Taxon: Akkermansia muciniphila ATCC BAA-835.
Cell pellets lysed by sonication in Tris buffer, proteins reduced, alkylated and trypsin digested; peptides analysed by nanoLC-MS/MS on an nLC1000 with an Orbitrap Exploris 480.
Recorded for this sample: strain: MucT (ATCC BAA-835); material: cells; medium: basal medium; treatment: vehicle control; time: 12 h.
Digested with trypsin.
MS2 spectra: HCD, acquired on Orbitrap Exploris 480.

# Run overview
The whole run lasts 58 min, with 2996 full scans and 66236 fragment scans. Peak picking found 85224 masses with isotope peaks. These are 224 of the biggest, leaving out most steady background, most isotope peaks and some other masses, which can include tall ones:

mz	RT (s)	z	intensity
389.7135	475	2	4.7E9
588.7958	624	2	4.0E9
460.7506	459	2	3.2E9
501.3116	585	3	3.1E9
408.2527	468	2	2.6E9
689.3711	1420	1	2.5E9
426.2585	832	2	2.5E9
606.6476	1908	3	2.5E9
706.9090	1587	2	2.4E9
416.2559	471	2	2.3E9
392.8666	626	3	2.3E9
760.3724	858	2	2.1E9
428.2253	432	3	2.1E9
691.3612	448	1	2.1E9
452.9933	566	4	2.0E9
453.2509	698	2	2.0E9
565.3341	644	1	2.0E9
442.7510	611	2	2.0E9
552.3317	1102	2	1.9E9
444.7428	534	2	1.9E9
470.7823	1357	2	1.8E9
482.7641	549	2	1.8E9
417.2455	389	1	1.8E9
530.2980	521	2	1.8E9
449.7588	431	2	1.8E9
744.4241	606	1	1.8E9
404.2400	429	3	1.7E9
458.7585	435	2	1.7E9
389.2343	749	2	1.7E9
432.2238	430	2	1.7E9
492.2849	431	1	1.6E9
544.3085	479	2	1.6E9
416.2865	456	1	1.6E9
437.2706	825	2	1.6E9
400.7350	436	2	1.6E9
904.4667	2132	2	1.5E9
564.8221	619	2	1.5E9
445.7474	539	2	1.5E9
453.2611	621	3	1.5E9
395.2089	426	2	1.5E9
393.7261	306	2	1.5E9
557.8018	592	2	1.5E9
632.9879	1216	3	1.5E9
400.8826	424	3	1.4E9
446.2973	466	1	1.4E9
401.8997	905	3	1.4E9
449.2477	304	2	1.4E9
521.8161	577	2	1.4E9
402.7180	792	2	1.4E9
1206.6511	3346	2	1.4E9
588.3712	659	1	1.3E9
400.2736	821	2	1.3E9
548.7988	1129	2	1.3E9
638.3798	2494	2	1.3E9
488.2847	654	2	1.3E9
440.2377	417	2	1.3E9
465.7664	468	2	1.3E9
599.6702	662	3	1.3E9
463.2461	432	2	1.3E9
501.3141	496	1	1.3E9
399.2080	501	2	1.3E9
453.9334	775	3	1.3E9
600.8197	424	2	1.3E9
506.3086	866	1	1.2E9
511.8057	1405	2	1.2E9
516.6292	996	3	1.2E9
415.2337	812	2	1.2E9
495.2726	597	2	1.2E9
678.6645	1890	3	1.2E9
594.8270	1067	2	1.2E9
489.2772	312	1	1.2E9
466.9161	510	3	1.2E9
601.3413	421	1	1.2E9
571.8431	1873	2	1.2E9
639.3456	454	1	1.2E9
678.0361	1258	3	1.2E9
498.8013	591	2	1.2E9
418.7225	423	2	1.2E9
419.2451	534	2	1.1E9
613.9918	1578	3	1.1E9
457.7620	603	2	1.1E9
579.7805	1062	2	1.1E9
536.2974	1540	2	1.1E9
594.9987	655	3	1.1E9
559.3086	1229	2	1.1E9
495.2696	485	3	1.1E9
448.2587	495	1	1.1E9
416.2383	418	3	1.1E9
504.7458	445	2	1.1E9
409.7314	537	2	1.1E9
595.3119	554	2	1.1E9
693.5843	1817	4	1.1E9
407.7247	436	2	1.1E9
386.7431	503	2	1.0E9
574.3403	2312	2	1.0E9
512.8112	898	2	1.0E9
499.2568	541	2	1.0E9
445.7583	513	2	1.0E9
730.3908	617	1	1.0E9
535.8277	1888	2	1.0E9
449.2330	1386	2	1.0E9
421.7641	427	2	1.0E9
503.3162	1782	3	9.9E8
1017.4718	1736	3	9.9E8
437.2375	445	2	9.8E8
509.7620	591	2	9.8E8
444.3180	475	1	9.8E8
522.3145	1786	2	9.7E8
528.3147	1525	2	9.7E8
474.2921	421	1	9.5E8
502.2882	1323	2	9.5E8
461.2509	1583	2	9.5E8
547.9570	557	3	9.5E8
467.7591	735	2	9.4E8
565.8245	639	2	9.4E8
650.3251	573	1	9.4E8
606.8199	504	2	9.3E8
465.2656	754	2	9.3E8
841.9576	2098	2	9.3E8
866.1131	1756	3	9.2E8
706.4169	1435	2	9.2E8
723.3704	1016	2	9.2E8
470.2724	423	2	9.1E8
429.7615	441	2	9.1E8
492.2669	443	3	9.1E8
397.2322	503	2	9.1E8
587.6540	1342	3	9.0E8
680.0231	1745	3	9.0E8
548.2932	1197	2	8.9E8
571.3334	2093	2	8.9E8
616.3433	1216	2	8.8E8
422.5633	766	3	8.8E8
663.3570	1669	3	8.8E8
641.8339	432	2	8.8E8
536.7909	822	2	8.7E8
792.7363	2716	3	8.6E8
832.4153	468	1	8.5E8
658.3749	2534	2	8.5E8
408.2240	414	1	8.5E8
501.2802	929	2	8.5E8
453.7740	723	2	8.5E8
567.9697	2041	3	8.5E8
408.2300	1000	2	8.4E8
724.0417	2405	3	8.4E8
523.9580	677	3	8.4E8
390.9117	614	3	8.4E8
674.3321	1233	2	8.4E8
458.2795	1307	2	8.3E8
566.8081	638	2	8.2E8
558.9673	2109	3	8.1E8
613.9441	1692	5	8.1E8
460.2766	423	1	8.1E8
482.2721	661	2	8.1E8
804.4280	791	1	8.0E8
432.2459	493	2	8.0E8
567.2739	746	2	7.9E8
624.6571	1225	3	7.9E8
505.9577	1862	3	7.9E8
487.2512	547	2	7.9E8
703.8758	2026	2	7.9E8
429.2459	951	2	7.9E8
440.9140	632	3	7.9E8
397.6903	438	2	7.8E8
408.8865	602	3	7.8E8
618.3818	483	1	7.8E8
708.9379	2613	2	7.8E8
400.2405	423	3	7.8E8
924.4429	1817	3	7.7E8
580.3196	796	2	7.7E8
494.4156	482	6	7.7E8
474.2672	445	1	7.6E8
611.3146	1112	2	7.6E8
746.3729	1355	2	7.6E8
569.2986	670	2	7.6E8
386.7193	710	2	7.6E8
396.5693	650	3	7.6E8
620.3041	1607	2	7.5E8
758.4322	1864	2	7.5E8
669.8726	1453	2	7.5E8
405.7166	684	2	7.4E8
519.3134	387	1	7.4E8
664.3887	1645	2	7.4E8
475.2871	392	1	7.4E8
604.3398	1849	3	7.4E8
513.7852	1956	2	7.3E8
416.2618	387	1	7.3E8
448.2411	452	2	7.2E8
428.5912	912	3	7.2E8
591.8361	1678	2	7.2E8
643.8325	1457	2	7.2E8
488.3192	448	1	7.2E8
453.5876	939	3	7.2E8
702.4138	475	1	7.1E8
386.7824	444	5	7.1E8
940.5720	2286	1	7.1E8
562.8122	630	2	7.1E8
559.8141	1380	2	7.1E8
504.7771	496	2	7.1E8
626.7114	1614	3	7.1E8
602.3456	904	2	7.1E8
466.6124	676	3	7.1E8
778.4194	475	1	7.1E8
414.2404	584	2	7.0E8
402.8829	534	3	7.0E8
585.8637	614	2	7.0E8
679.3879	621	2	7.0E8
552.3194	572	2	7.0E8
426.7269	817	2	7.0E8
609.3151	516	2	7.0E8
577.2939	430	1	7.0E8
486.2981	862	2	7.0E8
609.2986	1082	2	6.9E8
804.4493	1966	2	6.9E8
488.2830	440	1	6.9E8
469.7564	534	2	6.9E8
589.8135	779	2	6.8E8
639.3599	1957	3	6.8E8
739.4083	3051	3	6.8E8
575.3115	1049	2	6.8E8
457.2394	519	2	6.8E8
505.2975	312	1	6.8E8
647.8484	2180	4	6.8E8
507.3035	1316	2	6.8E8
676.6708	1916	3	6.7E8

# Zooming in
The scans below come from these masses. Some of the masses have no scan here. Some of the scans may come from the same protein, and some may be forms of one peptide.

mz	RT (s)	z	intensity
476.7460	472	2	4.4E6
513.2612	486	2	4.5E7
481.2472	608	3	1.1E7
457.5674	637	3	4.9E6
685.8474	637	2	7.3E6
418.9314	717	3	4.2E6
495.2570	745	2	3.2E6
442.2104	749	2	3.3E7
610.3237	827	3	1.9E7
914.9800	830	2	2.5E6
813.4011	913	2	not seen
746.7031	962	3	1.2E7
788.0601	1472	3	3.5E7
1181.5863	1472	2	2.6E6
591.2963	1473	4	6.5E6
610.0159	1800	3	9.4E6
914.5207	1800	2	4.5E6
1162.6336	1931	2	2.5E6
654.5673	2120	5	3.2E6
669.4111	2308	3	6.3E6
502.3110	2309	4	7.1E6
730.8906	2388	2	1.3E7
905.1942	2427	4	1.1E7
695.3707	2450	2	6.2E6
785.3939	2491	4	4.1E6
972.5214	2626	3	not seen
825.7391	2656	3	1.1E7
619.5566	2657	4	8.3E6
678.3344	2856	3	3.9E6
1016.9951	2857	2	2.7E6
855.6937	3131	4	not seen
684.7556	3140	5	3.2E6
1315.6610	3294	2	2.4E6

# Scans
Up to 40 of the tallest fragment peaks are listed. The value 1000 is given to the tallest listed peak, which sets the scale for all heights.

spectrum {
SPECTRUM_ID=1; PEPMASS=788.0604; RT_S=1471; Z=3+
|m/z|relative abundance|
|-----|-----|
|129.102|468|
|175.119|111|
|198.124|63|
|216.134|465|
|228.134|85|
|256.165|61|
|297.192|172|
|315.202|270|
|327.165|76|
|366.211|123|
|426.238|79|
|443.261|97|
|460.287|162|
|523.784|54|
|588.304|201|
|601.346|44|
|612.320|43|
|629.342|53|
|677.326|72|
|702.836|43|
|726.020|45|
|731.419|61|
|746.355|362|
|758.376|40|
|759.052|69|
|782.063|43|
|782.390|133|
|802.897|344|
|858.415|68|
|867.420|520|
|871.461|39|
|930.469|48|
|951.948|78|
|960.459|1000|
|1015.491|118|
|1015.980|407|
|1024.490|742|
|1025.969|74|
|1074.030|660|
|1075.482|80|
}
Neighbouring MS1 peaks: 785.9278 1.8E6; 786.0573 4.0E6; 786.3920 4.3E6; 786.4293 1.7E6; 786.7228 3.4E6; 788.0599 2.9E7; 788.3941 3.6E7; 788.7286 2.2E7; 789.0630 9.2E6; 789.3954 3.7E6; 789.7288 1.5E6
Top candidate: SKVQWEISNDEVTDRDTALR [near certain]
Peak annotations: 175.12 y1; 460.29 y4; 731.42 y6; 366.21 y6 2+; 523.78 y9 2+; 588.30 y10 2+; 702.84 y12 2+; 746.36 y13 2+; 802.90 y14 2+; 867.42 y15 2+; 960.46 y16 2+; 1024.49 y17 2+; 1074.03 y18 2+; 759.05 y19 3+; 216.13 b2; 315.20 b3; 443.26 b4; 629.34 b5; 758.38 b6; 871.46 b7; 951.95 b16 2+; 930.47 y8-NH3; 858.42 y15-H2O 2+; 1015.49 y17-H2O 2+; 1015.98 y17-NH3 2+; 198.12 b2-H2O; 297.19 b3-H2O; 426.24 b4-NH3; 612.32 b5-NH3; 601.35 a5; 782.06 precursor-H2O 3+; 782.39 precursor-NH3 3+; 228.13 internal VQ

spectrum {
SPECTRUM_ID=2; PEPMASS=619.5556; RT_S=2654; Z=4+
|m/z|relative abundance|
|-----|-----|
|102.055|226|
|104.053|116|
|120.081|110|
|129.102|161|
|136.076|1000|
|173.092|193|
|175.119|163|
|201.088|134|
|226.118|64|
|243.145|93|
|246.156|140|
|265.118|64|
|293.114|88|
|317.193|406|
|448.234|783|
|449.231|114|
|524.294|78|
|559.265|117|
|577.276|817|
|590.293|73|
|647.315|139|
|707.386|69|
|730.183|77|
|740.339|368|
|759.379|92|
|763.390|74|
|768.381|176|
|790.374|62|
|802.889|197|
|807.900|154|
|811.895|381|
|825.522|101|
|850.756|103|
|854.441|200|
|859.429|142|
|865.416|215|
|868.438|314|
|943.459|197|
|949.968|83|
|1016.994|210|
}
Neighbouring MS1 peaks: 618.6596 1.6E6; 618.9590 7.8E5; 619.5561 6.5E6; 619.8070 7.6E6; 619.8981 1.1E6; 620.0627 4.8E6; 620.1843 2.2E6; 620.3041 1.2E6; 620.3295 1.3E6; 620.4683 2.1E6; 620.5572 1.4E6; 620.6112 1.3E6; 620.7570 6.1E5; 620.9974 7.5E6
Top candidate: AENKFGVDFERIESLYEMAAR [near certain]
Peak annotations: 175.12 y1; 246.16 y2; 317.19 y3; 448.23 y4; 577.28 y5; 740.34 y6; 807.90 y13 2+; 865.42 y14 2+; 943.46 y16 2+; 1016.99 y17 2+; 201.09 b2; 590.29 b5; 647.32 b6; 768.38 b13 2+; 811.90 b14 2+; 868.44 b15 2+; 949.97 b16 2+; 559.27 y5-H2O; 759.38 b13-H2O 2+; 802.89 b14-H2O 2+; 859.43 b15-H2O 2+; 173.09 a2; 243.15 internal NK; 265.12 internal YE-CO; 293.11 internal YE; 102.06 Imm-E; 104.05 Imm-M; 120.08 Imm-F; 136.08 Imm-Y

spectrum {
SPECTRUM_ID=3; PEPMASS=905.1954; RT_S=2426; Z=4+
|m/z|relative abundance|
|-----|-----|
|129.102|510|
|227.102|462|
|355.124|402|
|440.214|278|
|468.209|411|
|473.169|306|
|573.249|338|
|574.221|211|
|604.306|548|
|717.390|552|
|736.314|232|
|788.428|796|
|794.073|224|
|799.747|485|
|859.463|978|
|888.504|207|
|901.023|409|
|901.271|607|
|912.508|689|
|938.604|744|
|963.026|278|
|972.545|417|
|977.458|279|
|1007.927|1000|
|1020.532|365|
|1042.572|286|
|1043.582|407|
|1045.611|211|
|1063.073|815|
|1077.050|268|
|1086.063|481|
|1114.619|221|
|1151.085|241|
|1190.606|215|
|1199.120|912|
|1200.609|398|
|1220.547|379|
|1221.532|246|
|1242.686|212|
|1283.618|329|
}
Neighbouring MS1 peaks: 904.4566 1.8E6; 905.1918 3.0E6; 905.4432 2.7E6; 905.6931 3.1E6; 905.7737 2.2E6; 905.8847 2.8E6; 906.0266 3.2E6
Top candidate: no peptide assigned

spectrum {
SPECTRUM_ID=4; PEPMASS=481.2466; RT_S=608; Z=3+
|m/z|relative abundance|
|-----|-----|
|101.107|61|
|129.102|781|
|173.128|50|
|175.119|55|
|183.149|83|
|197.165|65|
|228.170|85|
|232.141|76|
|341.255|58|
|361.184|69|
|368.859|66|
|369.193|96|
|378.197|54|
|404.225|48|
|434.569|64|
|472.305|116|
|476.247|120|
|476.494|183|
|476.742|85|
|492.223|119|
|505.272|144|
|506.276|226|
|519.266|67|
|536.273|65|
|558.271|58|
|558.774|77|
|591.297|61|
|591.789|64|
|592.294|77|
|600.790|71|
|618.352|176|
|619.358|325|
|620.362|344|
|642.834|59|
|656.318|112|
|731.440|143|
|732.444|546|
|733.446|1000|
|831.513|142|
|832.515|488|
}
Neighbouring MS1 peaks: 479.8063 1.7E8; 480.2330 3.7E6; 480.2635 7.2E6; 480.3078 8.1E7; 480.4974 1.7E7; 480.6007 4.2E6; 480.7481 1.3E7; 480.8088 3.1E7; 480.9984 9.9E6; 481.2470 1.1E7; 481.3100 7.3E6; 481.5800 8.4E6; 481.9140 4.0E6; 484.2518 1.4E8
Top candidate: LQEGTTGHVVC[+71.0371]AR [toss-up]
Peak annotations: 175.12 y1; 519.27 y4; 618.35 y5; 378.20 y6 2+; 536.27 y10 2+; 600.79 y11 2+; 591.79 y11-H2O 2+; 656.32 y12-NH3 2+; 592.29 y11-H2O 2+ isotope

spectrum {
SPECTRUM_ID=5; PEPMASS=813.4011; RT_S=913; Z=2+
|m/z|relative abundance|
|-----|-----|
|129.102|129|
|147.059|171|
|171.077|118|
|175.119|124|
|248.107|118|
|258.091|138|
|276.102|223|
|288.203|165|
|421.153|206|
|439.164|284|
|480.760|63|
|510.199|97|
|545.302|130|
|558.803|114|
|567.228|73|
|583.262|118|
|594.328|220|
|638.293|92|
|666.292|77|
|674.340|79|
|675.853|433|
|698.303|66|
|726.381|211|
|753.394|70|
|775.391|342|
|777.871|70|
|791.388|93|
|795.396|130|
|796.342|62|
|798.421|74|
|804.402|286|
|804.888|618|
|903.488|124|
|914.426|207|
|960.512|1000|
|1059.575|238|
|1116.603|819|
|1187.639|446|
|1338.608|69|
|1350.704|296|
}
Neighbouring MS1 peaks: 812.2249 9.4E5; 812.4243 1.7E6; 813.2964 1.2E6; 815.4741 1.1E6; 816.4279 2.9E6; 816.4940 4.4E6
Top candidate: C[+71.0371]TYAGVGKTEQEIR [very likely]
Peak annotations: 175.12 y1; 288.20 y2; 545.30 y4; 674.34 y5; 775.39 y6; 903.49 y7; 960.51 y8; 480.76 y8 2+; 1059.58 y9; 1116.60 y10; 558.80 y10 2+; 1187.64 y11; 594.33 y11 2+; 1350.70 y12; 675.85 y12 2+; 726.38 y13 2+; 276.10 b2; 439.16 b3; 510.20 b4; 567.23 b5; 666.29 b6; 1338.61 b12; 258.09 b2-H2O; 421.15 b3-H2O; 147.06 a1; 248.11 a2; 638.29 a6; 804.40 precursor-H2O 2+; 804.89 precursor-NH3 2+

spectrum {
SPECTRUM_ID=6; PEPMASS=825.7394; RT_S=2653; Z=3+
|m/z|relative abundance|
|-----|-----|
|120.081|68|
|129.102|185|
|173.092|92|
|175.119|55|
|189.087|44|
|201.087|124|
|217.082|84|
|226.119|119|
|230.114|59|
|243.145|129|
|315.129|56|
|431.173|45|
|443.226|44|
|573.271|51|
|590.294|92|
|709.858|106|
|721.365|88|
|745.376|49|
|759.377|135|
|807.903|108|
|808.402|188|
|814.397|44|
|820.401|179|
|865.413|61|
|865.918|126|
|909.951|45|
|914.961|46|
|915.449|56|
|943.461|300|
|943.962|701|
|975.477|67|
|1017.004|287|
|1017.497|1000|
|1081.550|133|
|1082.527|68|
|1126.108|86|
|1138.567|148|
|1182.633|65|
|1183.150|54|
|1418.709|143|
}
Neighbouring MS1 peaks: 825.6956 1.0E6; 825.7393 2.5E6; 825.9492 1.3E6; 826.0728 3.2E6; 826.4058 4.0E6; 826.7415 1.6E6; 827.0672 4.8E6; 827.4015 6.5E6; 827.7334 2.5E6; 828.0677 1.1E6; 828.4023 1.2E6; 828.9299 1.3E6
Same neutral mass as scan 2, in a different charge state and at about the same time. Shared peaks include scan 2's b2, b5, y1, y13 2+, y14 2+, y16 2+ and y17 2+.
Top candidate: AENKFGVDFERIESLYEMAAR [very likely]
Peak annotations: 175.12 y1; 807.90 y13 2+; 865.41 y14 2+; 943.46 y16 2+; 1017.00 y17 2+; 201.09 b2; 315.13 b3; 443.23 b4; 590.29 b5; 573.27 b5-NH3; 759.38 b13-H2O 2+; 173.09 a2; 120.08 Imm-F; 808.40 y13 2+ isotope

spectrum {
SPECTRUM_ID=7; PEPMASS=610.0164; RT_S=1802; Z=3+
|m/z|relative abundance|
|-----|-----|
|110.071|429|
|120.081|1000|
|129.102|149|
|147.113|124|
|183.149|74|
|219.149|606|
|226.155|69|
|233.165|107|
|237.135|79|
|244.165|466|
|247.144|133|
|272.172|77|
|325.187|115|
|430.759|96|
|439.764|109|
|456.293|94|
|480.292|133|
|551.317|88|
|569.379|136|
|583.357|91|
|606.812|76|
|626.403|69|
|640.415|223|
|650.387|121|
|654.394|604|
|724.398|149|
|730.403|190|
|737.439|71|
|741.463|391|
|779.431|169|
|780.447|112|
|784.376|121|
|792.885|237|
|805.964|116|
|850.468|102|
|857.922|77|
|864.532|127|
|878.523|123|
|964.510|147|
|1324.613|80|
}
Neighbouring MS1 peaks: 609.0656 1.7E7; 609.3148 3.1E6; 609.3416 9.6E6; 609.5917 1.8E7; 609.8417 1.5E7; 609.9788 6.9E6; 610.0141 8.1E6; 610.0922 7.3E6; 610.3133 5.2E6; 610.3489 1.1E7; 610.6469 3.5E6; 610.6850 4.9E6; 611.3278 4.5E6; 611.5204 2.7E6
Top candidate: LREALAPLNAEVAYAVK [near certain]
Peak annotations: 147.11 y1; 551.32 y5; 650.39 y6; 779.43 y7; 850.47 y8; 964.51 y9; 583.36 b5; 654.39 b6; 864.53 b8; 129.10 y1-H2O; 626.40 a6; 325.19 internal PLN
Further peaks fit a co-eluting peptide: FVEALHQHGPLLDVHTALAIPR, 4+, precursor 609.34. Ions: 247.14 b2; 272.17 y2; 456.29 y4; 569.38 y5; 640.42 y6; 741.46 y7; 878.52 y8

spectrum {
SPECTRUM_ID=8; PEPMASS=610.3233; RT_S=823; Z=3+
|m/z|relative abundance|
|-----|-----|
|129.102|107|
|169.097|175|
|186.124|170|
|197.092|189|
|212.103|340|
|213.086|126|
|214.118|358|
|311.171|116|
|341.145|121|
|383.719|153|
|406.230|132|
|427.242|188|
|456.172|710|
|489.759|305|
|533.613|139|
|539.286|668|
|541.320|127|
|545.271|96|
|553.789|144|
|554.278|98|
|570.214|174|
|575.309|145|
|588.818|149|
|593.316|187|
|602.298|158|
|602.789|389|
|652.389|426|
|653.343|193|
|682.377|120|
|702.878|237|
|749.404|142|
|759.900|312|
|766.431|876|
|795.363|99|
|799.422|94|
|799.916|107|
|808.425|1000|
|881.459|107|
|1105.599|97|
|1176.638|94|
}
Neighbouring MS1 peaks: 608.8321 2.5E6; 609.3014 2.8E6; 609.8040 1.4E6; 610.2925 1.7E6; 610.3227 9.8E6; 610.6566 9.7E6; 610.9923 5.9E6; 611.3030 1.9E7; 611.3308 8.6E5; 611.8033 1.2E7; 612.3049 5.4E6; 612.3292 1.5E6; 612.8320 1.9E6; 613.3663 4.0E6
Top candidate: VNPNVEAGTHKYITTGK [near certain]
Peak annotations: 406.23 y4; 682.38 y6; 1105.60 y10; 1176.64 y11; 588.82 y11 2+; 653.34 y12 2+; 702.88 y13 2+; 759.90 y14 2+; 808.43 y15 2+; 539.29 y15 3+; 214.12 b2; 311.17 b3; 129.10 y1-H2O; 799.42 y15-H2O 2+; 799.92 y15-NH3 2+; 197.09 b2-NH3; 186.12 a2

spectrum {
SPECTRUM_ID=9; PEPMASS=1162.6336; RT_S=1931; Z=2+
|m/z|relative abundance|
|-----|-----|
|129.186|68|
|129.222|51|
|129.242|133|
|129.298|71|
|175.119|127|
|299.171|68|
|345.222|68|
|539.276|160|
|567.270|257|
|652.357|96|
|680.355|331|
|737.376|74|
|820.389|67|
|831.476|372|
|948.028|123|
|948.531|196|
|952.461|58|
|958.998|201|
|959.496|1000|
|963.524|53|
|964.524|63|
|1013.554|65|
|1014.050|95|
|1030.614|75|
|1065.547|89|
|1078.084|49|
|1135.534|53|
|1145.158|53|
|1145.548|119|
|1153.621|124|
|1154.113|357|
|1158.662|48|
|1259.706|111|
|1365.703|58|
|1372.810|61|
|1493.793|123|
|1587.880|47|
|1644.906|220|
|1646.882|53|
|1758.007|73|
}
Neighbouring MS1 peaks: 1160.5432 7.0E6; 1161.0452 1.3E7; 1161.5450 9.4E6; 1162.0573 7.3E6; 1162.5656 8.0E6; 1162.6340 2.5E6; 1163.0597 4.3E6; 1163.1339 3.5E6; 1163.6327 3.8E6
Top candidate: GLQMHIGSQLTQAKPFLEAVR [near certain]
Peak annotations: 175.12 y1; 345.22 y3; 831.48 y7; 1030.61 y9; 1158.66 y10; 1259.71 y11; 1372.81 y12; 1587.88 y14; 1644.91 y15; 1758.01 y16; 948.03 y17 2+; 1013.55 y18 2+; 299.17 b3; 567.27 b5; 680.36 b6; 737.38 b7; 952.46 b9; 1065.55 b10; 1365.70 b13; 1493.79 b14; 539.28 a5; 652.36 a6; 1153.62 precursor-H2O 2+; 1154.11 precursor-NH3 2+; 948.53 y17 2+ isotope; 1014.05 y18 2+ isotope

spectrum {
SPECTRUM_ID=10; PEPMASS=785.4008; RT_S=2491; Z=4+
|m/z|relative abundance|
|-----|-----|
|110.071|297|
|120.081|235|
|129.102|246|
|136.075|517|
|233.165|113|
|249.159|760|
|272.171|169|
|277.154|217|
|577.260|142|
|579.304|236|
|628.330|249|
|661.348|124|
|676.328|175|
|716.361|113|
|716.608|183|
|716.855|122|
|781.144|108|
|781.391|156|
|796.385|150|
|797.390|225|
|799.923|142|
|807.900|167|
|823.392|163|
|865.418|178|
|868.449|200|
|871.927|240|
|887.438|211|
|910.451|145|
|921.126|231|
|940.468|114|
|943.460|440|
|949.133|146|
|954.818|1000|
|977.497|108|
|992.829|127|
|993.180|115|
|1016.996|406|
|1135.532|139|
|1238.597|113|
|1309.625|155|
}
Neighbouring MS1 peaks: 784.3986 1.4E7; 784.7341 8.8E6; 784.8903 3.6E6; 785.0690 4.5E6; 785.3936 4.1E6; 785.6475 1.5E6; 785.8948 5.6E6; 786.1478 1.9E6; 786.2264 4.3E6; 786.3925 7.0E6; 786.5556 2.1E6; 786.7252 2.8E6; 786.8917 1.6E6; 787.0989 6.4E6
Compared with scan 6, the neutral mass is about 663.38 Da heavier. The peaks in common include that scan's y13 2+, y14 2+, y16 2+ and y17 2+.
Top candidate: YITTGKAENKFGVDFERIESLYEMAAR [very likely]
Peak annotations: 940.47 y8; 807.90 y13 2+; 865.42 y14 2+; 943.46 y16 2+; 1017.00 y17 2+; 868.45 y22 3+; 887.44 y23 3+; 921.13 y24 3+; 954.82 y25 3+; 716.36 y25 4+; 277.15 b2; 249.16 a2; 781.14 precursor-NH3 4+; 120.08 Imm-F; 136.08 Imm-Y; 716.61 y25 4+ isotope; 716.86 y25 4+ 2nd isotope; 781.39 precursor-NH3 4+ isotope

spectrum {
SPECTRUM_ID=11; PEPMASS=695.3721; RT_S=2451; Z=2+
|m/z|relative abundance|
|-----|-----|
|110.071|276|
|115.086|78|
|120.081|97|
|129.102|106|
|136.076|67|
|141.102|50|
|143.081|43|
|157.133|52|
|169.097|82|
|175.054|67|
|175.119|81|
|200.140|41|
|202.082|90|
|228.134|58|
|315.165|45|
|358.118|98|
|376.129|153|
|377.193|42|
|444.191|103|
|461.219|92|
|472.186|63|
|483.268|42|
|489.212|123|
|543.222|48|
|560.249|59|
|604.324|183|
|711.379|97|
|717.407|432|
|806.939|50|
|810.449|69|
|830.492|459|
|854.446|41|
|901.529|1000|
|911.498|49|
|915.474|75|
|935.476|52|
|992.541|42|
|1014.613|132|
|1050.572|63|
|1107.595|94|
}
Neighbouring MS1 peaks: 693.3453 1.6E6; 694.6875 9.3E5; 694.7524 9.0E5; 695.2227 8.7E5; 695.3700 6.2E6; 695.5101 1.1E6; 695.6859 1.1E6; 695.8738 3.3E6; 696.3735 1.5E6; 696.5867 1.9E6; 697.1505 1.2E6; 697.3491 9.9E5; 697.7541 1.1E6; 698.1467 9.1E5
Top candidate: ACSNIAILNLMAR [near certain]
Peak annotations: 175.12 y1; 377.19 y3; 604.32 y5; 717.41 y6; 830.49 y7; 901.53 y8; 1014.61 y9; 175.05 b2; 376.13 b4; 489.21 b5; 560.25 b6; 358.12 b4-H2O; 472.19 b5-NH3; 543.22 b6-NH3; 461.22 a5; 200.14 internal NI-CO; 202.08 internal SN; 228.13 internal NI; 315.17 internal SNI

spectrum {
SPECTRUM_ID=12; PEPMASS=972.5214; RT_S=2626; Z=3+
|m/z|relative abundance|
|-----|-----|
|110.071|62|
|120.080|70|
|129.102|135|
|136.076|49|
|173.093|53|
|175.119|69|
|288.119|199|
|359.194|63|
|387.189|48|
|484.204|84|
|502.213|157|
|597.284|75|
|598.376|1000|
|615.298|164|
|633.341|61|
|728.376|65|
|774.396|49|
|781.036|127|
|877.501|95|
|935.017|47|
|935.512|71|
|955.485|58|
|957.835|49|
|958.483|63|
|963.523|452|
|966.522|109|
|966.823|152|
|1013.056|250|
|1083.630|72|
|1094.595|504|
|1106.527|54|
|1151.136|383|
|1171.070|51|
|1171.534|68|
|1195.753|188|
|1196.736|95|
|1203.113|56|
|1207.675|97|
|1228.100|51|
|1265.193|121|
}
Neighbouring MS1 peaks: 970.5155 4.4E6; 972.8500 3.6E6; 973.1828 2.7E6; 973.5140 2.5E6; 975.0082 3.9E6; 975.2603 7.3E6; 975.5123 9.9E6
Top candidate: TADVDIIYVGDMVVNDPPRLILPHPR [very likely]
Peak annotations: 175.12 y1; 1195.75 y10; 598.38 y10 2+; 877.50 y15 2+; 935.02 y16 2+; 963.52 y17 2+; 1013.06 y18 2+; 1094.60 y19 2+; 1151.14 y20 2+; 1207.68 y21 2+; 1265.19 y22 2+; 173.09 b2; 288.12 b3; 387.19 b4; 502.21 b5; 615.30 b6; 728.38 b7; 484.20 b5-H2O; 597.28 b6-H2O; 359.19 a4; 966.52 precursor-H2O 3+; 110.07 Imm-H; 136.08 Imm-Y; 935.51 y16 2+ isotope

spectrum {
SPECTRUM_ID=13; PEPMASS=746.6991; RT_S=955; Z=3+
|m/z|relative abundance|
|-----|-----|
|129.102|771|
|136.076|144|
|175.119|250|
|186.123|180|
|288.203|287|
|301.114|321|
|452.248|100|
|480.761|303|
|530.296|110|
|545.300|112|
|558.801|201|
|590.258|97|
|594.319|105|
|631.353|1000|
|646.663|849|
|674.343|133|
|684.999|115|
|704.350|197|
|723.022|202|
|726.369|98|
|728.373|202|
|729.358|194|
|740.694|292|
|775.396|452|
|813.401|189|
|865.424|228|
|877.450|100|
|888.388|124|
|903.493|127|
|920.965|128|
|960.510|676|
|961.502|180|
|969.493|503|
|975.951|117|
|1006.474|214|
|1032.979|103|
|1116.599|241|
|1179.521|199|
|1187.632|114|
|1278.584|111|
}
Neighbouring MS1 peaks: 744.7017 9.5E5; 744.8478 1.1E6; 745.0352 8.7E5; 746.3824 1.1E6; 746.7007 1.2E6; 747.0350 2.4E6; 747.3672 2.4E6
Relative to scan 5, this peptide measures about 612.29 Da heavier. Recurring here: that scan's y7, y8, y8 2+, y10, y10 2+, y11, y11 2+ and y13 2+. Moved by the same mass: that scan's b2 to 888.39 (b9 here), b5 to 1179.52 (b12 here), b6 to 1278.58 (b13 here).
Top candidate: AGGDPSKC[+71.0371]TYAGVGKTEQEIR [very likely]
Peak annotations: 175.12 y1; 288.20 y2; 545.30 y4; 674.34 y5; 775.40 y6; 903.49 y7; 452.25 y7 2+; 960.51 y8; 480.76 y8 2+; 530.30 y9 2+; 1116.60 y10; 558.80 y10 2+; 1187.63 y11; 594.32 y11 2+; 726.37 y13 2+; 813.40 y14 2+; 877.45 y15 2+; 920.97 y16 2+; 969.49 y17 2+; 723.02 y20 3+; 301.11 b4; 888.39 b9; 1179.52 b12; 590.26 b12 2+; 1278.58 b13; 975.95 b19 2+; 740.69 precursor-H2O 3+; 186.12 internal GK; 136.08 Imm-Y

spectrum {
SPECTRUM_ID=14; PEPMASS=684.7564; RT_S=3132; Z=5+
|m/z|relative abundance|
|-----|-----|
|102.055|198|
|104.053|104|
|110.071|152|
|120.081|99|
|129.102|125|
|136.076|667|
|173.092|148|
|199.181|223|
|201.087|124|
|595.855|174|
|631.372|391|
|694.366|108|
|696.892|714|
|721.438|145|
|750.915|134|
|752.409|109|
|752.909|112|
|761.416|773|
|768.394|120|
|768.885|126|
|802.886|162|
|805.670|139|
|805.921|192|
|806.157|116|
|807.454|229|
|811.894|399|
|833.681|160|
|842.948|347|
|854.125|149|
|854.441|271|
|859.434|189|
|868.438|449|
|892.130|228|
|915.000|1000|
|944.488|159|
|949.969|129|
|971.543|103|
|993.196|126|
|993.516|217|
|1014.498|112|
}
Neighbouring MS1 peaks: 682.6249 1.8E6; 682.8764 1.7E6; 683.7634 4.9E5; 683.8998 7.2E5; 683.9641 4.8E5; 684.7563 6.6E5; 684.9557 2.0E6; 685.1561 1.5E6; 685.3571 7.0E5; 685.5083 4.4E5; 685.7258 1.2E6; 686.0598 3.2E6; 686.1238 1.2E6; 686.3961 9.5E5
Relative to scan 2, the neutral mass is about 944.55 Da heavier. Recurring here: that scan's b2, b14 2+, b15 2+ and b16 2+.
Top candidate: AENKFGVDFERIESLYEMAARELPNLHLK [very likely]
Peak annotations: 721.44 y6; 595.86 y10 2+; 631.37 y11 2+; 696.89 y12 2+; 761.42 y13 2+; 842.95 y14 2+; 892.13 y22 3+; 201.09 b2; 811.89 b14 2+; 868.44 b15 2+; 949.97 b16 2+; 1014.50 b17 2+; 129.10 y1-H2O; 752.41 y13-H2O 2+; 752.91 y13-NH3 2+; 802.89 b14-H2O 2+; 859.43 b15-H2O 2+; 173.09 a2; 102.06 Imm-E; 104.05 Imm-M; 110.07 Imm-H; 120.08 Imm-F; 136.08 Imm-Y

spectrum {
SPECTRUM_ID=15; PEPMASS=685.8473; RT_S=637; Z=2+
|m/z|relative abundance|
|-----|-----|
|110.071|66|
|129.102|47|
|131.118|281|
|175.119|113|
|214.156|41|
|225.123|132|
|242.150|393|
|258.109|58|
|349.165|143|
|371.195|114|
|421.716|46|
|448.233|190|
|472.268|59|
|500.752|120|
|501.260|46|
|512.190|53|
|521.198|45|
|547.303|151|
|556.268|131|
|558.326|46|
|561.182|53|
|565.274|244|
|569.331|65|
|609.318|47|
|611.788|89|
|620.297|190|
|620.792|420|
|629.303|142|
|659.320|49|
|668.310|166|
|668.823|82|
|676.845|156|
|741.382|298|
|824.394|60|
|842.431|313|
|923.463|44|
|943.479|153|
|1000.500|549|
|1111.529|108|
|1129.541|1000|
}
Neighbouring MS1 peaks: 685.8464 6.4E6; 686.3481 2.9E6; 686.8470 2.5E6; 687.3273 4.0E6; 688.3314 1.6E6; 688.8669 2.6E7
Top candidate: LQEGTTGHVVCAR [near certain]
Peak annotations: 175.12 y1; 349.17 y3; 448.23 y4; 547.30 y5; 741.38 y7; 842.43 y8; 421.72 y8 2+; 943.48 y9; 1000.50 y10; 500.75 y10 2+; 1129.54 y11; 565.27 y11 2+; 629.30 y12 2+; 242.15 b2; 371.20 b3; 824.39 b8; 923.46 b9; 1111.53 y11-H2O; 556.27 y11-H2O 2+; 620.30 y12-H2O 2+; 620.79 y12-NH3 2+; 225.12 b2-NH3; 214.16 a2; 676.85 precursor-H2O 2+; 258.11 internal QE; 110.07 Imm-H

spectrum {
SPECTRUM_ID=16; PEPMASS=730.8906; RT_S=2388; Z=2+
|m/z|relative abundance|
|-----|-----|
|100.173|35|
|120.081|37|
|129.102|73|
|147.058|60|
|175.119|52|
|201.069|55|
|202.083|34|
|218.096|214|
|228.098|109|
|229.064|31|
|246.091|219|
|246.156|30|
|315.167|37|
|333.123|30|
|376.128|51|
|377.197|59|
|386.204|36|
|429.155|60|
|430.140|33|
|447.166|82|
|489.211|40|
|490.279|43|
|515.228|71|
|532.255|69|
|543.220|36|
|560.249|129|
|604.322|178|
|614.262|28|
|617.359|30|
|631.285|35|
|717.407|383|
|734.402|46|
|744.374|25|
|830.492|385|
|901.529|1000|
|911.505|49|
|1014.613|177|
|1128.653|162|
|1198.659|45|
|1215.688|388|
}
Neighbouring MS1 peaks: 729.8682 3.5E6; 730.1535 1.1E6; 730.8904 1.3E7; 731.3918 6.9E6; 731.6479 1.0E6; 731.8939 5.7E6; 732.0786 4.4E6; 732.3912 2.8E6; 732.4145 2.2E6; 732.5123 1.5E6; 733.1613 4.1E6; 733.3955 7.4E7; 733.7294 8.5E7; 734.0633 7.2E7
Relative to scan 11, this peptide measures about 71.04 Da heavier. Recurring here: that scan's y1, y3, y5, y6, y7, y8 and y9. Moved by the same mass: that scan's b2 to 246.09, b4 to 447.17, b5 to 560.25, b6 to 631.29.
Top candidate: AC[+71.0371]SNIAILNLMAR [likely]
Peak annotations: 175.12 y1; 246.16 y2; 377.20 y3; 490.28 y4; 604.32 y5; 717.41 y6; 830.49 y7; 901.53 y8; 1014.61 y9; 1128.65 y10; 1215.69 y11; 246.09 b2; 333.12 b3; 447.17 b4; 560.25 b5; 631.29 b6; 744.37 b7; 1198.66 y11-NH3; 429.16 b4-H2O; 430.14 b4-NH3; 543.22 b5-NH3; 614.26 b6-NH3; 218.10 a2; 532.26 a5; 202.08 internal SN; 315.17 internal SNI; 376.13 internal C[+71.0371]SN; 386.20 internal SNIA; 489.21 internal C[+71.0371]SNI

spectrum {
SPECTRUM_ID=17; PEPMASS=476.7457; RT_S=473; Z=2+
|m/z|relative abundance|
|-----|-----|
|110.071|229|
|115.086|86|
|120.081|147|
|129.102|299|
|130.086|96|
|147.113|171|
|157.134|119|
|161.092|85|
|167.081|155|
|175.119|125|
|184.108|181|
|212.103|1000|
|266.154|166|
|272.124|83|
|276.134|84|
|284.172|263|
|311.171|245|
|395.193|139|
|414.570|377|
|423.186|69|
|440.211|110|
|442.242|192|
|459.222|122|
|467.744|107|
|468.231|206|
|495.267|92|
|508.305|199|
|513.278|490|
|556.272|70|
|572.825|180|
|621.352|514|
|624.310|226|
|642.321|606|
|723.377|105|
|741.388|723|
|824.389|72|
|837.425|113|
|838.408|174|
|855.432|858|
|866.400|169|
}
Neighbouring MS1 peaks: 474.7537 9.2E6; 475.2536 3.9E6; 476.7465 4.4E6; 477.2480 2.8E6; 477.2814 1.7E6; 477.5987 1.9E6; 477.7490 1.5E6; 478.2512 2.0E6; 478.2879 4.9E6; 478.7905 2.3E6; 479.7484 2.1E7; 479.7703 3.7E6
Top candidate: PNVEAGTHK [near certain]
Peak annotations: 147.11 y1; 284.17 y2; 442.24 y4; 513.28 y5; 642.32 y6; 741.39 y7; 855.43 y8; 212.10 b2; 311.17 b3; 440.21 b4; 129.10 y1-H2O; 130.09 y1-NH3; 495.27 y5-H2O; 624.31 y6-H2O; 723.38 y7-H2O; 837.43 y8-H2O; 838.41 y8-NH3; 423.19 b4-NH3; 184.11 a2; 467.74 precursor-H2O 2+; 468.23 precursor-NH3 2+; 110.07 Imm-H

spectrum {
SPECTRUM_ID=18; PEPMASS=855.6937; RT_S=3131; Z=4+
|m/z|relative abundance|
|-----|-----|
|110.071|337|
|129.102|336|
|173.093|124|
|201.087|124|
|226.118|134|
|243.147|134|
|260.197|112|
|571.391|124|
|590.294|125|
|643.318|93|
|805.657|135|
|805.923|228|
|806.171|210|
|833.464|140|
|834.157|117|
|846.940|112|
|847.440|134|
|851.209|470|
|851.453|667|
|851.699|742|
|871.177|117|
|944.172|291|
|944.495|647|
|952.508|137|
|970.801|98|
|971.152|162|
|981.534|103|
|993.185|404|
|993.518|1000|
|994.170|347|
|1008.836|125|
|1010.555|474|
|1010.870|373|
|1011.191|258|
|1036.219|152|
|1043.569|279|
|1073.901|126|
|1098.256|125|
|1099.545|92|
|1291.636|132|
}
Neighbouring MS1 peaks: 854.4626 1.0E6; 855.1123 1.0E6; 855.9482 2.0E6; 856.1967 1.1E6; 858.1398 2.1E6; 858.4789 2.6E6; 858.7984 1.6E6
Top candidate: AENKFGVDFERIESLYEMAARELPNLHLK [toss-up]
Peak annotations: 260.20 y2; 944.17 y24 3+; 993.19 y25 3+; 1073.90 y27 3+; 201.09 b2; 590.29 b5; 970.80 b25 3+; 129.10 y1-H2O; 173.09 a2; 110.07 Imm-H; 993.52 y25 3+ isotope

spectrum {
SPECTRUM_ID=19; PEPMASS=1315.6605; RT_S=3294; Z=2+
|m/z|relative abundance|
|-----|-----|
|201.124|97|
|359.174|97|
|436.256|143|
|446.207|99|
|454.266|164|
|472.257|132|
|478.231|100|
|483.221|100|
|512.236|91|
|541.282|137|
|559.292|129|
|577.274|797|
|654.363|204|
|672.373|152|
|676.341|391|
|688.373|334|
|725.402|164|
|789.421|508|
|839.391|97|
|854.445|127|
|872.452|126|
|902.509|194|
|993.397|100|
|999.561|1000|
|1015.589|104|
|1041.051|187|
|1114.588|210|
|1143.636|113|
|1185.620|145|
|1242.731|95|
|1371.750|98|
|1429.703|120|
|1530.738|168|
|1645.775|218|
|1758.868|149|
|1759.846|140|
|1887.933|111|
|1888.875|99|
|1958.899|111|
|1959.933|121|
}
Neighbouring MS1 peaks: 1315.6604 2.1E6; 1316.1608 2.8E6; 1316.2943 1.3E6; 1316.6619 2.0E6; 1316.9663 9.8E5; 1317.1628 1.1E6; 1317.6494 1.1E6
Top candidate: TVAC[+71.0371]LLAELDTDEADPLLVSERW [likely]
Peak annotations: 577.27 y4; 676.34 y5; 789.42 y6; 902.51 y7; 999.56 y8; 1114.59 y9; 1185.62 y10; 1429.70 y12; 1530.74 y13; 1645.78 y14; 1758.87 y15; 201.12 b2; 446.21 b4; 559.29 b5; 672.37 b6; 872.45 b8; 541.28 b5-H2O; 654.36 b6-H2O; 725.40 b7-H2O; 854.45 b8-H2O; 359.17 internal AC[+71.0371]L; 472.26 internal AC[+71.0371]LL

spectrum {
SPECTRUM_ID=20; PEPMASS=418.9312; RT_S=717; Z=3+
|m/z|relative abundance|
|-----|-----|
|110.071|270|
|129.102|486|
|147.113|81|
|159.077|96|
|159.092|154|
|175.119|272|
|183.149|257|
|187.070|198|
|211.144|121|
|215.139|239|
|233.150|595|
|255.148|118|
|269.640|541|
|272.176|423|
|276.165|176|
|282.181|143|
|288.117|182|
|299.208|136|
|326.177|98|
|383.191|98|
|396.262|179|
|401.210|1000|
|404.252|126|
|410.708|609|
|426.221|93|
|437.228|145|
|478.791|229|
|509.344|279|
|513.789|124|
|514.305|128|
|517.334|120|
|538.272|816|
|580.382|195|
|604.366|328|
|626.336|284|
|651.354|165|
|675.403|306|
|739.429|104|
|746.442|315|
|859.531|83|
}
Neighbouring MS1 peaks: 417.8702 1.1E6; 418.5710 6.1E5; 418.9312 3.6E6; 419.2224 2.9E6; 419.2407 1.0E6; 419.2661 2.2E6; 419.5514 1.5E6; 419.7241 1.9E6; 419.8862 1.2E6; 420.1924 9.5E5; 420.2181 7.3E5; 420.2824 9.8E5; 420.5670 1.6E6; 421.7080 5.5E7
Top candidate: KVAPLAASLKEK [near certain]
Peak annotations: 147.11 y1; 404.25 y3; 517.33 y4; 604.37 y5; 675.40 y6; 746.44 y7; 859.53 y8; 478.79 y9 2+; 514.31 y10 2+; 299.21 b3; 396.26 b4; 509.34 b5; 580.38 b6; 129.10 y1-H2O; 211.14 b2-NH3; 282.18 b3-NH3

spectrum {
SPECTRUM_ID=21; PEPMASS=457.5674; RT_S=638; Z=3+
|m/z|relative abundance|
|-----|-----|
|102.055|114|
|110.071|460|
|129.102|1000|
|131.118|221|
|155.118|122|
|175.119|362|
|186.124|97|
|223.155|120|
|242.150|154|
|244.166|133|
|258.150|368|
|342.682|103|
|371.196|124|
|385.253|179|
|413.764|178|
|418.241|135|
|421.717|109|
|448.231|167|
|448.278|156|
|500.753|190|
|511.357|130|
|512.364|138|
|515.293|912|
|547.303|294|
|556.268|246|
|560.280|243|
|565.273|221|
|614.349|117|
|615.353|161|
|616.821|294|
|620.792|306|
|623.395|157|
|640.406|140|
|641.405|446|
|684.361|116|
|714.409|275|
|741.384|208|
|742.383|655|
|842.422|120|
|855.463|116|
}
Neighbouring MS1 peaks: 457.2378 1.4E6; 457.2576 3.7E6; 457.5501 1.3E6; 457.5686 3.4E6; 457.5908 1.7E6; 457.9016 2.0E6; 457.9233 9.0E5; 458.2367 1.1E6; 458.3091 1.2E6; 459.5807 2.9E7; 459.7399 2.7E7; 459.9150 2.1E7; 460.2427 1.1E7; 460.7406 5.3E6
Same neutral mass as scan 15, in a different charge state and at about the same time. The peaks in common include that scan's y1, y4, y5, y7, y8, y8 2+, y10 2+ and y11 2+.
Top candidate: LQEGTTGHVVCAR [near certain]
Peak annotations: 175.12 y1; 448.23 y4; 547.30 y5; 684.36 y6; 342.68 y6 2+; 741.38 y7; 842.42 y8; 421.72 y8 2+; 500.75 y10 2+; 565.27 y11 2+; 242.15 b2; 371.20 b3; 556.27 y11-H2O 2+; 620.79 y12-NH3 2+; 102.06 Imm-E; 110.07 Imm-H

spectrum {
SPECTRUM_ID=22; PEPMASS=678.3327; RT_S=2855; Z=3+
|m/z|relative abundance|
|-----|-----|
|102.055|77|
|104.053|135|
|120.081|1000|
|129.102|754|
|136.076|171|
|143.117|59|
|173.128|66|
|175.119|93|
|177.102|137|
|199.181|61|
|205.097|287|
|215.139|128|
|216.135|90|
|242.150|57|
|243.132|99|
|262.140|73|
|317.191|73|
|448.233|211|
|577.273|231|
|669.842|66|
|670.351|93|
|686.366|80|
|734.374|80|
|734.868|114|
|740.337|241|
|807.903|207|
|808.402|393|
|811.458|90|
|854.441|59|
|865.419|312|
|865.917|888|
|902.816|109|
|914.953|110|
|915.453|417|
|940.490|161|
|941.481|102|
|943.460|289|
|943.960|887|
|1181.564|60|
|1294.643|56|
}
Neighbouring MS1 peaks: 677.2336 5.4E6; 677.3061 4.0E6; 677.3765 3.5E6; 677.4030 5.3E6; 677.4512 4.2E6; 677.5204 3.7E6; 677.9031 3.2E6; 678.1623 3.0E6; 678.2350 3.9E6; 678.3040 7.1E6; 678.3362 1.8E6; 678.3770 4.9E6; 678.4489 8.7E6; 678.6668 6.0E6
Against scan 2, the neutral mass is about 442.22 Da lighter. Shared peaks include that scan's y1, y3, y4, y5, y6, y13 2+, y14 2+ and y16 2+. Moved by the same mass: that scan's b6 to 205.10 (b2 here).
Top candidate: FGVDFERIESLYEMAAR [near certain]
Peak annotations: 175.12 y1; 317.19 y3; 448.23 y4; 577.27 y5; 740.34 y6; 669.84 y11 2+; 734.37 y12 2+; 807.90 y13 2+; 865.42 y14 2+; 914.95 y15 2+; 943.46 y16 2+; 205.10 b2; 177.10 a2; 215.14 internal IE-CO; 243.13 internal IE; 102.06 Imm-E; 104.05 Imm-M; 120.08 Imm-F; 136.08 Imm-Y; 808.40 y13 2+ isotope

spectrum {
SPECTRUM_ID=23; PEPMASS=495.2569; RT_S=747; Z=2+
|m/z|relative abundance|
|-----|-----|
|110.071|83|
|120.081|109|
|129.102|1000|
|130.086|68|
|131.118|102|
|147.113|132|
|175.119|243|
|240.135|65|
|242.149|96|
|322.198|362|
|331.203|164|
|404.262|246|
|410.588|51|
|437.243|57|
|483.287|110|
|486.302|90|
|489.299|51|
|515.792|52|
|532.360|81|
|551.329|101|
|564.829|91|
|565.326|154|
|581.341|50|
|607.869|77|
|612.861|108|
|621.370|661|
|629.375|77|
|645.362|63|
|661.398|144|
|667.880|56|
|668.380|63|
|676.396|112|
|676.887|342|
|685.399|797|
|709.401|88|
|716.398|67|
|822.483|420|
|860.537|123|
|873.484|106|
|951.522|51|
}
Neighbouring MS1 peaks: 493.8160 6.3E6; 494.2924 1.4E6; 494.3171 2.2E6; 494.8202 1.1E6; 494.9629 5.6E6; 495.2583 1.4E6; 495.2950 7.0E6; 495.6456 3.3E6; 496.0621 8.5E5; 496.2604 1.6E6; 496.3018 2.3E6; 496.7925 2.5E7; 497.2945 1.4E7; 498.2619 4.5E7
Top candidate: no reliable match
Part of the spectrum fits: IQLRVPDEKTKR, 3+, precursor 494.96. Ions: 175.12 y1; 242.15 b2; 404.26 y3; 532.36 y4; 661.40 y5; 822.48 b7; 873.48 y7; 951.52 b8

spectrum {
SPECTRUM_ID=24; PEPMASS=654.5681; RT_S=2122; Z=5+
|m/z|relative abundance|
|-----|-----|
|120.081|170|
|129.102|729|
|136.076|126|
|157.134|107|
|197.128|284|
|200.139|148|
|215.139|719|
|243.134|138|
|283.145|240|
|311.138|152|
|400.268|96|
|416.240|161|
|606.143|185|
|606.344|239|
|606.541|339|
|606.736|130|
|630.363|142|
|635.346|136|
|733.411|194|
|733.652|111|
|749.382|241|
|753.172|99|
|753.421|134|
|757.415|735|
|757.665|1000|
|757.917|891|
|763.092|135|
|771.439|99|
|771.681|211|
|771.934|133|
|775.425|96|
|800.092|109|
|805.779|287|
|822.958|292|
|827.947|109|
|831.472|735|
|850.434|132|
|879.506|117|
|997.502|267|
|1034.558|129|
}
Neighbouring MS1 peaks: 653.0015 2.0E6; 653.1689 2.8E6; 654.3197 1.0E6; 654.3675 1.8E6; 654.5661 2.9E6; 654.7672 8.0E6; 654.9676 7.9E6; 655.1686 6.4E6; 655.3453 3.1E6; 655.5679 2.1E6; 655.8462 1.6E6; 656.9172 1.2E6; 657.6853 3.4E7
Top candidate: ELPNLHLKGLQMHIGSQLTQAKPFLEAVR [toss-up]
Peak annotations: 831.47 y7; 416.24 y7 2+; 630.36 y11 2+; 822.96 y15 2+; 879.51 y16 2+; 775.43 y21 3+; 606.14 y27 5+; 243.13 b2; 215.14 a2; 120.08 Imm-F; 606.34 y27 5+ isotope; 606.54 y27 5+ 2nd isotope; 606.74 y27 5+ 3rd isotope

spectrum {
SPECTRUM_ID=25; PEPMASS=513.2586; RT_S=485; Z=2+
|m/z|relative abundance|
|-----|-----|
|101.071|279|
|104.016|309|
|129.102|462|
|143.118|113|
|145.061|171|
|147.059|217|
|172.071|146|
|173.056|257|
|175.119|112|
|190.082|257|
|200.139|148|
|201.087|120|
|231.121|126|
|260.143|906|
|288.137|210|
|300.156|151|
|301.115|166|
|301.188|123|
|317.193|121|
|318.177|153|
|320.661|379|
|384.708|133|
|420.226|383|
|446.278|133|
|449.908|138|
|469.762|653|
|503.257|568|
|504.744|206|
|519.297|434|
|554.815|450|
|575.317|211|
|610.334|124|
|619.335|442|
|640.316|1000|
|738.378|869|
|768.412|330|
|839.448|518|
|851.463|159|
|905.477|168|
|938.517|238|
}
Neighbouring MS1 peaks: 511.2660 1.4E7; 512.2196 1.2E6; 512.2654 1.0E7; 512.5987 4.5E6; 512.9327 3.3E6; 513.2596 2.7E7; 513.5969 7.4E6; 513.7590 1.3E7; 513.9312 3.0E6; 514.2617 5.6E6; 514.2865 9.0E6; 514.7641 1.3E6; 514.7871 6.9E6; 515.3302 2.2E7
Top candidate: C[+71.0371]LYEKNGK [very likely]
Peak annotations: 318.18 y3; 446.28 y4; 575.32 y5; 738.38 y6; 851.46 y7; 288.14 b2; 129.10 y1-H2O; 147.06 a1; 260.14 a2; 504.74 precursor-NH3 2+

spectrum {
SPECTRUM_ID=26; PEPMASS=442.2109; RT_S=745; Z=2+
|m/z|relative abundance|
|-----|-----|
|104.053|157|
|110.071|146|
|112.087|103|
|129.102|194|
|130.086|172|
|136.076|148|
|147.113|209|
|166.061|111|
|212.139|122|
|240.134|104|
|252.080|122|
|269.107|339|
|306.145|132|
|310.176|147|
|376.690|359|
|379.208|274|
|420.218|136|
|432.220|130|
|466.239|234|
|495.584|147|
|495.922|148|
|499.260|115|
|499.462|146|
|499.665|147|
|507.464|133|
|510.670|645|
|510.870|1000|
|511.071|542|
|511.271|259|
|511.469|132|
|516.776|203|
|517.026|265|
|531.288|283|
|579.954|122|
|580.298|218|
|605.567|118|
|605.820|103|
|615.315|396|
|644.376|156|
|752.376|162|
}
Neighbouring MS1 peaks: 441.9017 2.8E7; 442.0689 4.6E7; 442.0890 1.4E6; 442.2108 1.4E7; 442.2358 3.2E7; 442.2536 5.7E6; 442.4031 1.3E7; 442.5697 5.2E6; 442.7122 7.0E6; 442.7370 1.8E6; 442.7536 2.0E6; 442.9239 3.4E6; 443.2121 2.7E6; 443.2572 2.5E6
Top candidate: MHSFAYK [near certain]
Peak annotations: 147.11 y1; 310.18 y2; 615.32 y5; 752.38 y6; 376.69 y6 2+; 269.11 b2; 129.10 y1-H2O; 130.09 y1-NH3; 306.15 internal SFA; 104.05 Imm-M; 110.07 Imm-H; 136.08 Imm-Y

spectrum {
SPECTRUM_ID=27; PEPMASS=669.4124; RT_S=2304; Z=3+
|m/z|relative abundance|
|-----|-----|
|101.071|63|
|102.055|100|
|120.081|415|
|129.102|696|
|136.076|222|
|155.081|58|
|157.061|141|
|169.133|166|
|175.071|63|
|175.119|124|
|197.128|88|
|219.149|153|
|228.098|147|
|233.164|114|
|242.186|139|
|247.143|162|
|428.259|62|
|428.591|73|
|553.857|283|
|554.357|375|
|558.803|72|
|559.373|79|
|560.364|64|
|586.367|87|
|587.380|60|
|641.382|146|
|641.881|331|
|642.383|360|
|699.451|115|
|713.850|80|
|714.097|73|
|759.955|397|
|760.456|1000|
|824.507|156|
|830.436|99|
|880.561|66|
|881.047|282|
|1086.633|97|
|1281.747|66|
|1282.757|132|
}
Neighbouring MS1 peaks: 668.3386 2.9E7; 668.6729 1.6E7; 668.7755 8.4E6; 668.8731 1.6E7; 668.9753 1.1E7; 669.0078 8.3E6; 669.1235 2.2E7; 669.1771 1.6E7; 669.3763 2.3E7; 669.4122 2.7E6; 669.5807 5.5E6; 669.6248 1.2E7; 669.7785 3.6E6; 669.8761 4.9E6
Top candidate: FVLKPLSDIRPELILPR [very likely]
Peak annotations: 175.12 y1; 553.86 y9 2+; 759.96 y13 2+; 247.14 b2; 219.15 a2; 102.06 Imm-E; 120.08 Imm-F; 554.36 y9 2+ isotope

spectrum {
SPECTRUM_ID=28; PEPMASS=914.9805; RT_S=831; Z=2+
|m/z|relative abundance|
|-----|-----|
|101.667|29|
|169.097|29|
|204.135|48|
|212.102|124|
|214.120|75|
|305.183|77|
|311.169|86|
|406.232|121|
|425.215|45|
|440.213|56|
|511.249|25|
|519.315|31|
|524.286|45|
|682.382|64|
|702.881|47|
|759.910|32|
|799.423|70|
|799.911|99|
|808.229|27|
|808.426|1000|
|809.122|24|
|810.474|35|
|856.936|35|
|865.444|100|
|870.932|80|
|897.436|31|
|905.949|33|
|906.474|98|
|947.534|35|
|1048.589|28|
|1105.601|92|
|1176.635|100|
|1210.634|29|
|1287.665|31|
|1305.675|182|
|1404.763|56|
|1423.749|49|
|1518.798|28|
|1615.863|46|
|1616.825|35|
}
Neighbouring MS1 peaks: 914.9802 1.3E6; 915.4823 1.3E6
The same neutral mass as scan 8, in a different charge state and at about the same time. Recurring here: scan 8's b3, y4, y6, y10, y11, y13 2+, y14 2+ and y15 2+.
Top candidate: VNPNVEAGTHKYITTGK [near certain]
Peak annotations: 204.14 y2; 305.18 y3; 406.23 y4; 519.32 y5; 682.38 y6; 810.47 y7; 947.53 y8; 1048.59 y9; 1105.60 y10; 1176.64 y11; 1305.68 y12; 1404.76 y13; 702.88 y13 2+; 1518.80 y14; 759.91 y14 2+; 1615.86 y15; 808.43 y15 2+; 865.44 y16 2+; 214.12 b2; 311.17 b3; 425.22 b4; 524.29 b5; 1423.75 b13; 1287.67 y12-H2O; 799.42 y15-H2O 2+; 799.91 y15-NH3 2+; 856.94 y16-NH3 2+; 906.47 precursor-NH3 2+; 212.10 internal NP; 440.21 internal PNVE; 511.25 internal PNVEA

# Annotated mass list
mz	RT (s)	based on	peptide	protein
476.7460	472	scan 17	PNVEAGTHK	lysA
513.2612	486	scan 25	C[+71.0371]LYEKNGK	lysA
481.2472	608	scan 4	LQEGTTGHVVC[+71.0371]AR (only a guess)	Uncharacterized protein (B2UR27), if the peptide is right
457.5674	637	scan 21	LQEGTTGHVVCAR	Uncharacterized protein (B2UR27)
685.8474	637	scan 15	LQEGTTGHVVCAR	Uncharacterized protein (B2UR27)
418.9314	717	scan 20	KVAPLAASLKEK	lysA
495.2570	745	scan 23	unlabelled	-
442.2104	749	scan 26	MHSFAYK	lysA
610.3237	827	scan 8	VNPNVEAGTHKYITTGK	lysA
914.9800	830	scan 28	VNPNVEAGTHKYITTGK	lysA
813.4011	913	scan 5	C[+71.0371]TYAGVGKTEQEIR	lysA
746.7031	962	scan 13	AGGDPSKC[+71.0371]TYAGVGKTEQEIR	lysA
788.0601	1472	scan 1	SKVQWEISNDEVTDRDTALR	Uncharacterized protein (B2UR27)
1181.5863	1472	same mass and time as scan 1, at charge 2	SKVQWEISNDEVTDRDTALR	Uncharacterized protein (B2UR27)
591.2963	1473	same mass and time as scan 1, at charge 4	SKVQWEISNDEVTDRDTALR	Uncharacterized protein (B2UR27)
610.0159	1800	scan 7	LREALAPLNAEVAYAVK	lysA
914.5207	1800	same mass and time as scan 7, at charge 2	LREALAPLNAEVAYAVK	lysA
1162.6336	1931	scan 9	GLQMHIGSQLTQAKPFLEAVR	lysA
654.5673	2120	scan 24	ELPNLHLKGLQMHIGSQLTQAKPFLEAVR (uncertain)	lysA, if the peptide is right
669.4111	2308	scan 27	FVLKPLSDIRPELILPR	2-amino-4-hydroxy-6-hydroxymethyldihydropteridine pyrophosphokinase (B2UMF0)
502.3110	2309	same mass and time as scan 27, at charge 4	FVLKPLSDIRPELILPR	2-amino-4-hydroxy-6-hydroxymethyldihydropteridine pyrophosphokinase (B2UMF0)
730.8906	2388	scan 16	AC[+71.0371]SNIAILNLMAR (uncertain)	lysA, if the peptide is right
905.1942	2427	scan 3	unlabelled	-
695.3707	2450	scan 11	ACSNIAILNLMAR	lysA
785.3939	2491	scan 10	YITTGKAENKFGVDFERIESLYEMAAR	lysA
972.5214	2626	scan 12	TADVDIIYVGDMVVNDPPRLILPHPR	2-amino-4-hydroxy-6-hydroxymethyldihydropteridine pyrophosphokinase (B2UMF0)
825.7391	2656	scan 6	AENKFGVDFERIESLYEMAAR	lysA
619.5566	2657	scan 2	AENKFGVDFERIESLYEMAAR	lysA
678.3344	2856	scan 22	FGVDFERIESLYEMAAR	lysA
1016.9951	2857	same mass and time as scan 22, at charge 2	FGVDFERIESLYEMAAR	lysA
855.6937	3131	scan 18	AENKFGVDFERIESLYEMAARELPNLHLK (uncertain)	lysA, if the peptide is right
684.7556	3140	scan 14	AENKFGVDFERIESLYEMAARELPNLHLK	lysA
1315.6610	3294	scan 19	TVAC[+71.0371]LLAELDTDEADPLLVSERW (uncertain)	2-amino-4-hydroxy-6-hydroxymethyldihydropteridine pyrophosphokinase (B2UMF0), if the peptide is right

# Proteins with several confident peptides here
- Scans 1, 15 and 21: 2 peptides of Uncharacterized protein (Amuc_1086, B2UR27). These scans cover residues 2-21 and 23-35 of its 135 residues. Scan 4 may belong here too.
- Scans 2, 5, 6, 7, 8, 9, 10, 11, 13, 14, 17, 20, 22, 25, 26 and 28: 14 peptides of Diaminopimelate decarboxylase (lysA, B2UQ22). These scans cover residues 1-7, 44-73, 92-112, 150-228 and 302-309 of its 429 residues. Scans 16, 18 and 24 may belong here too.
- Scans 12 and 27: 2 peptides of 2-amino-4-hydroxy-6-hydroxymethyldihydropteridine pyrophosphokinase (Amuc_0256, B2UMF0). These scans cover residues 96-121 and 127-143 of its 169 residues. Scan 19 may belong here too.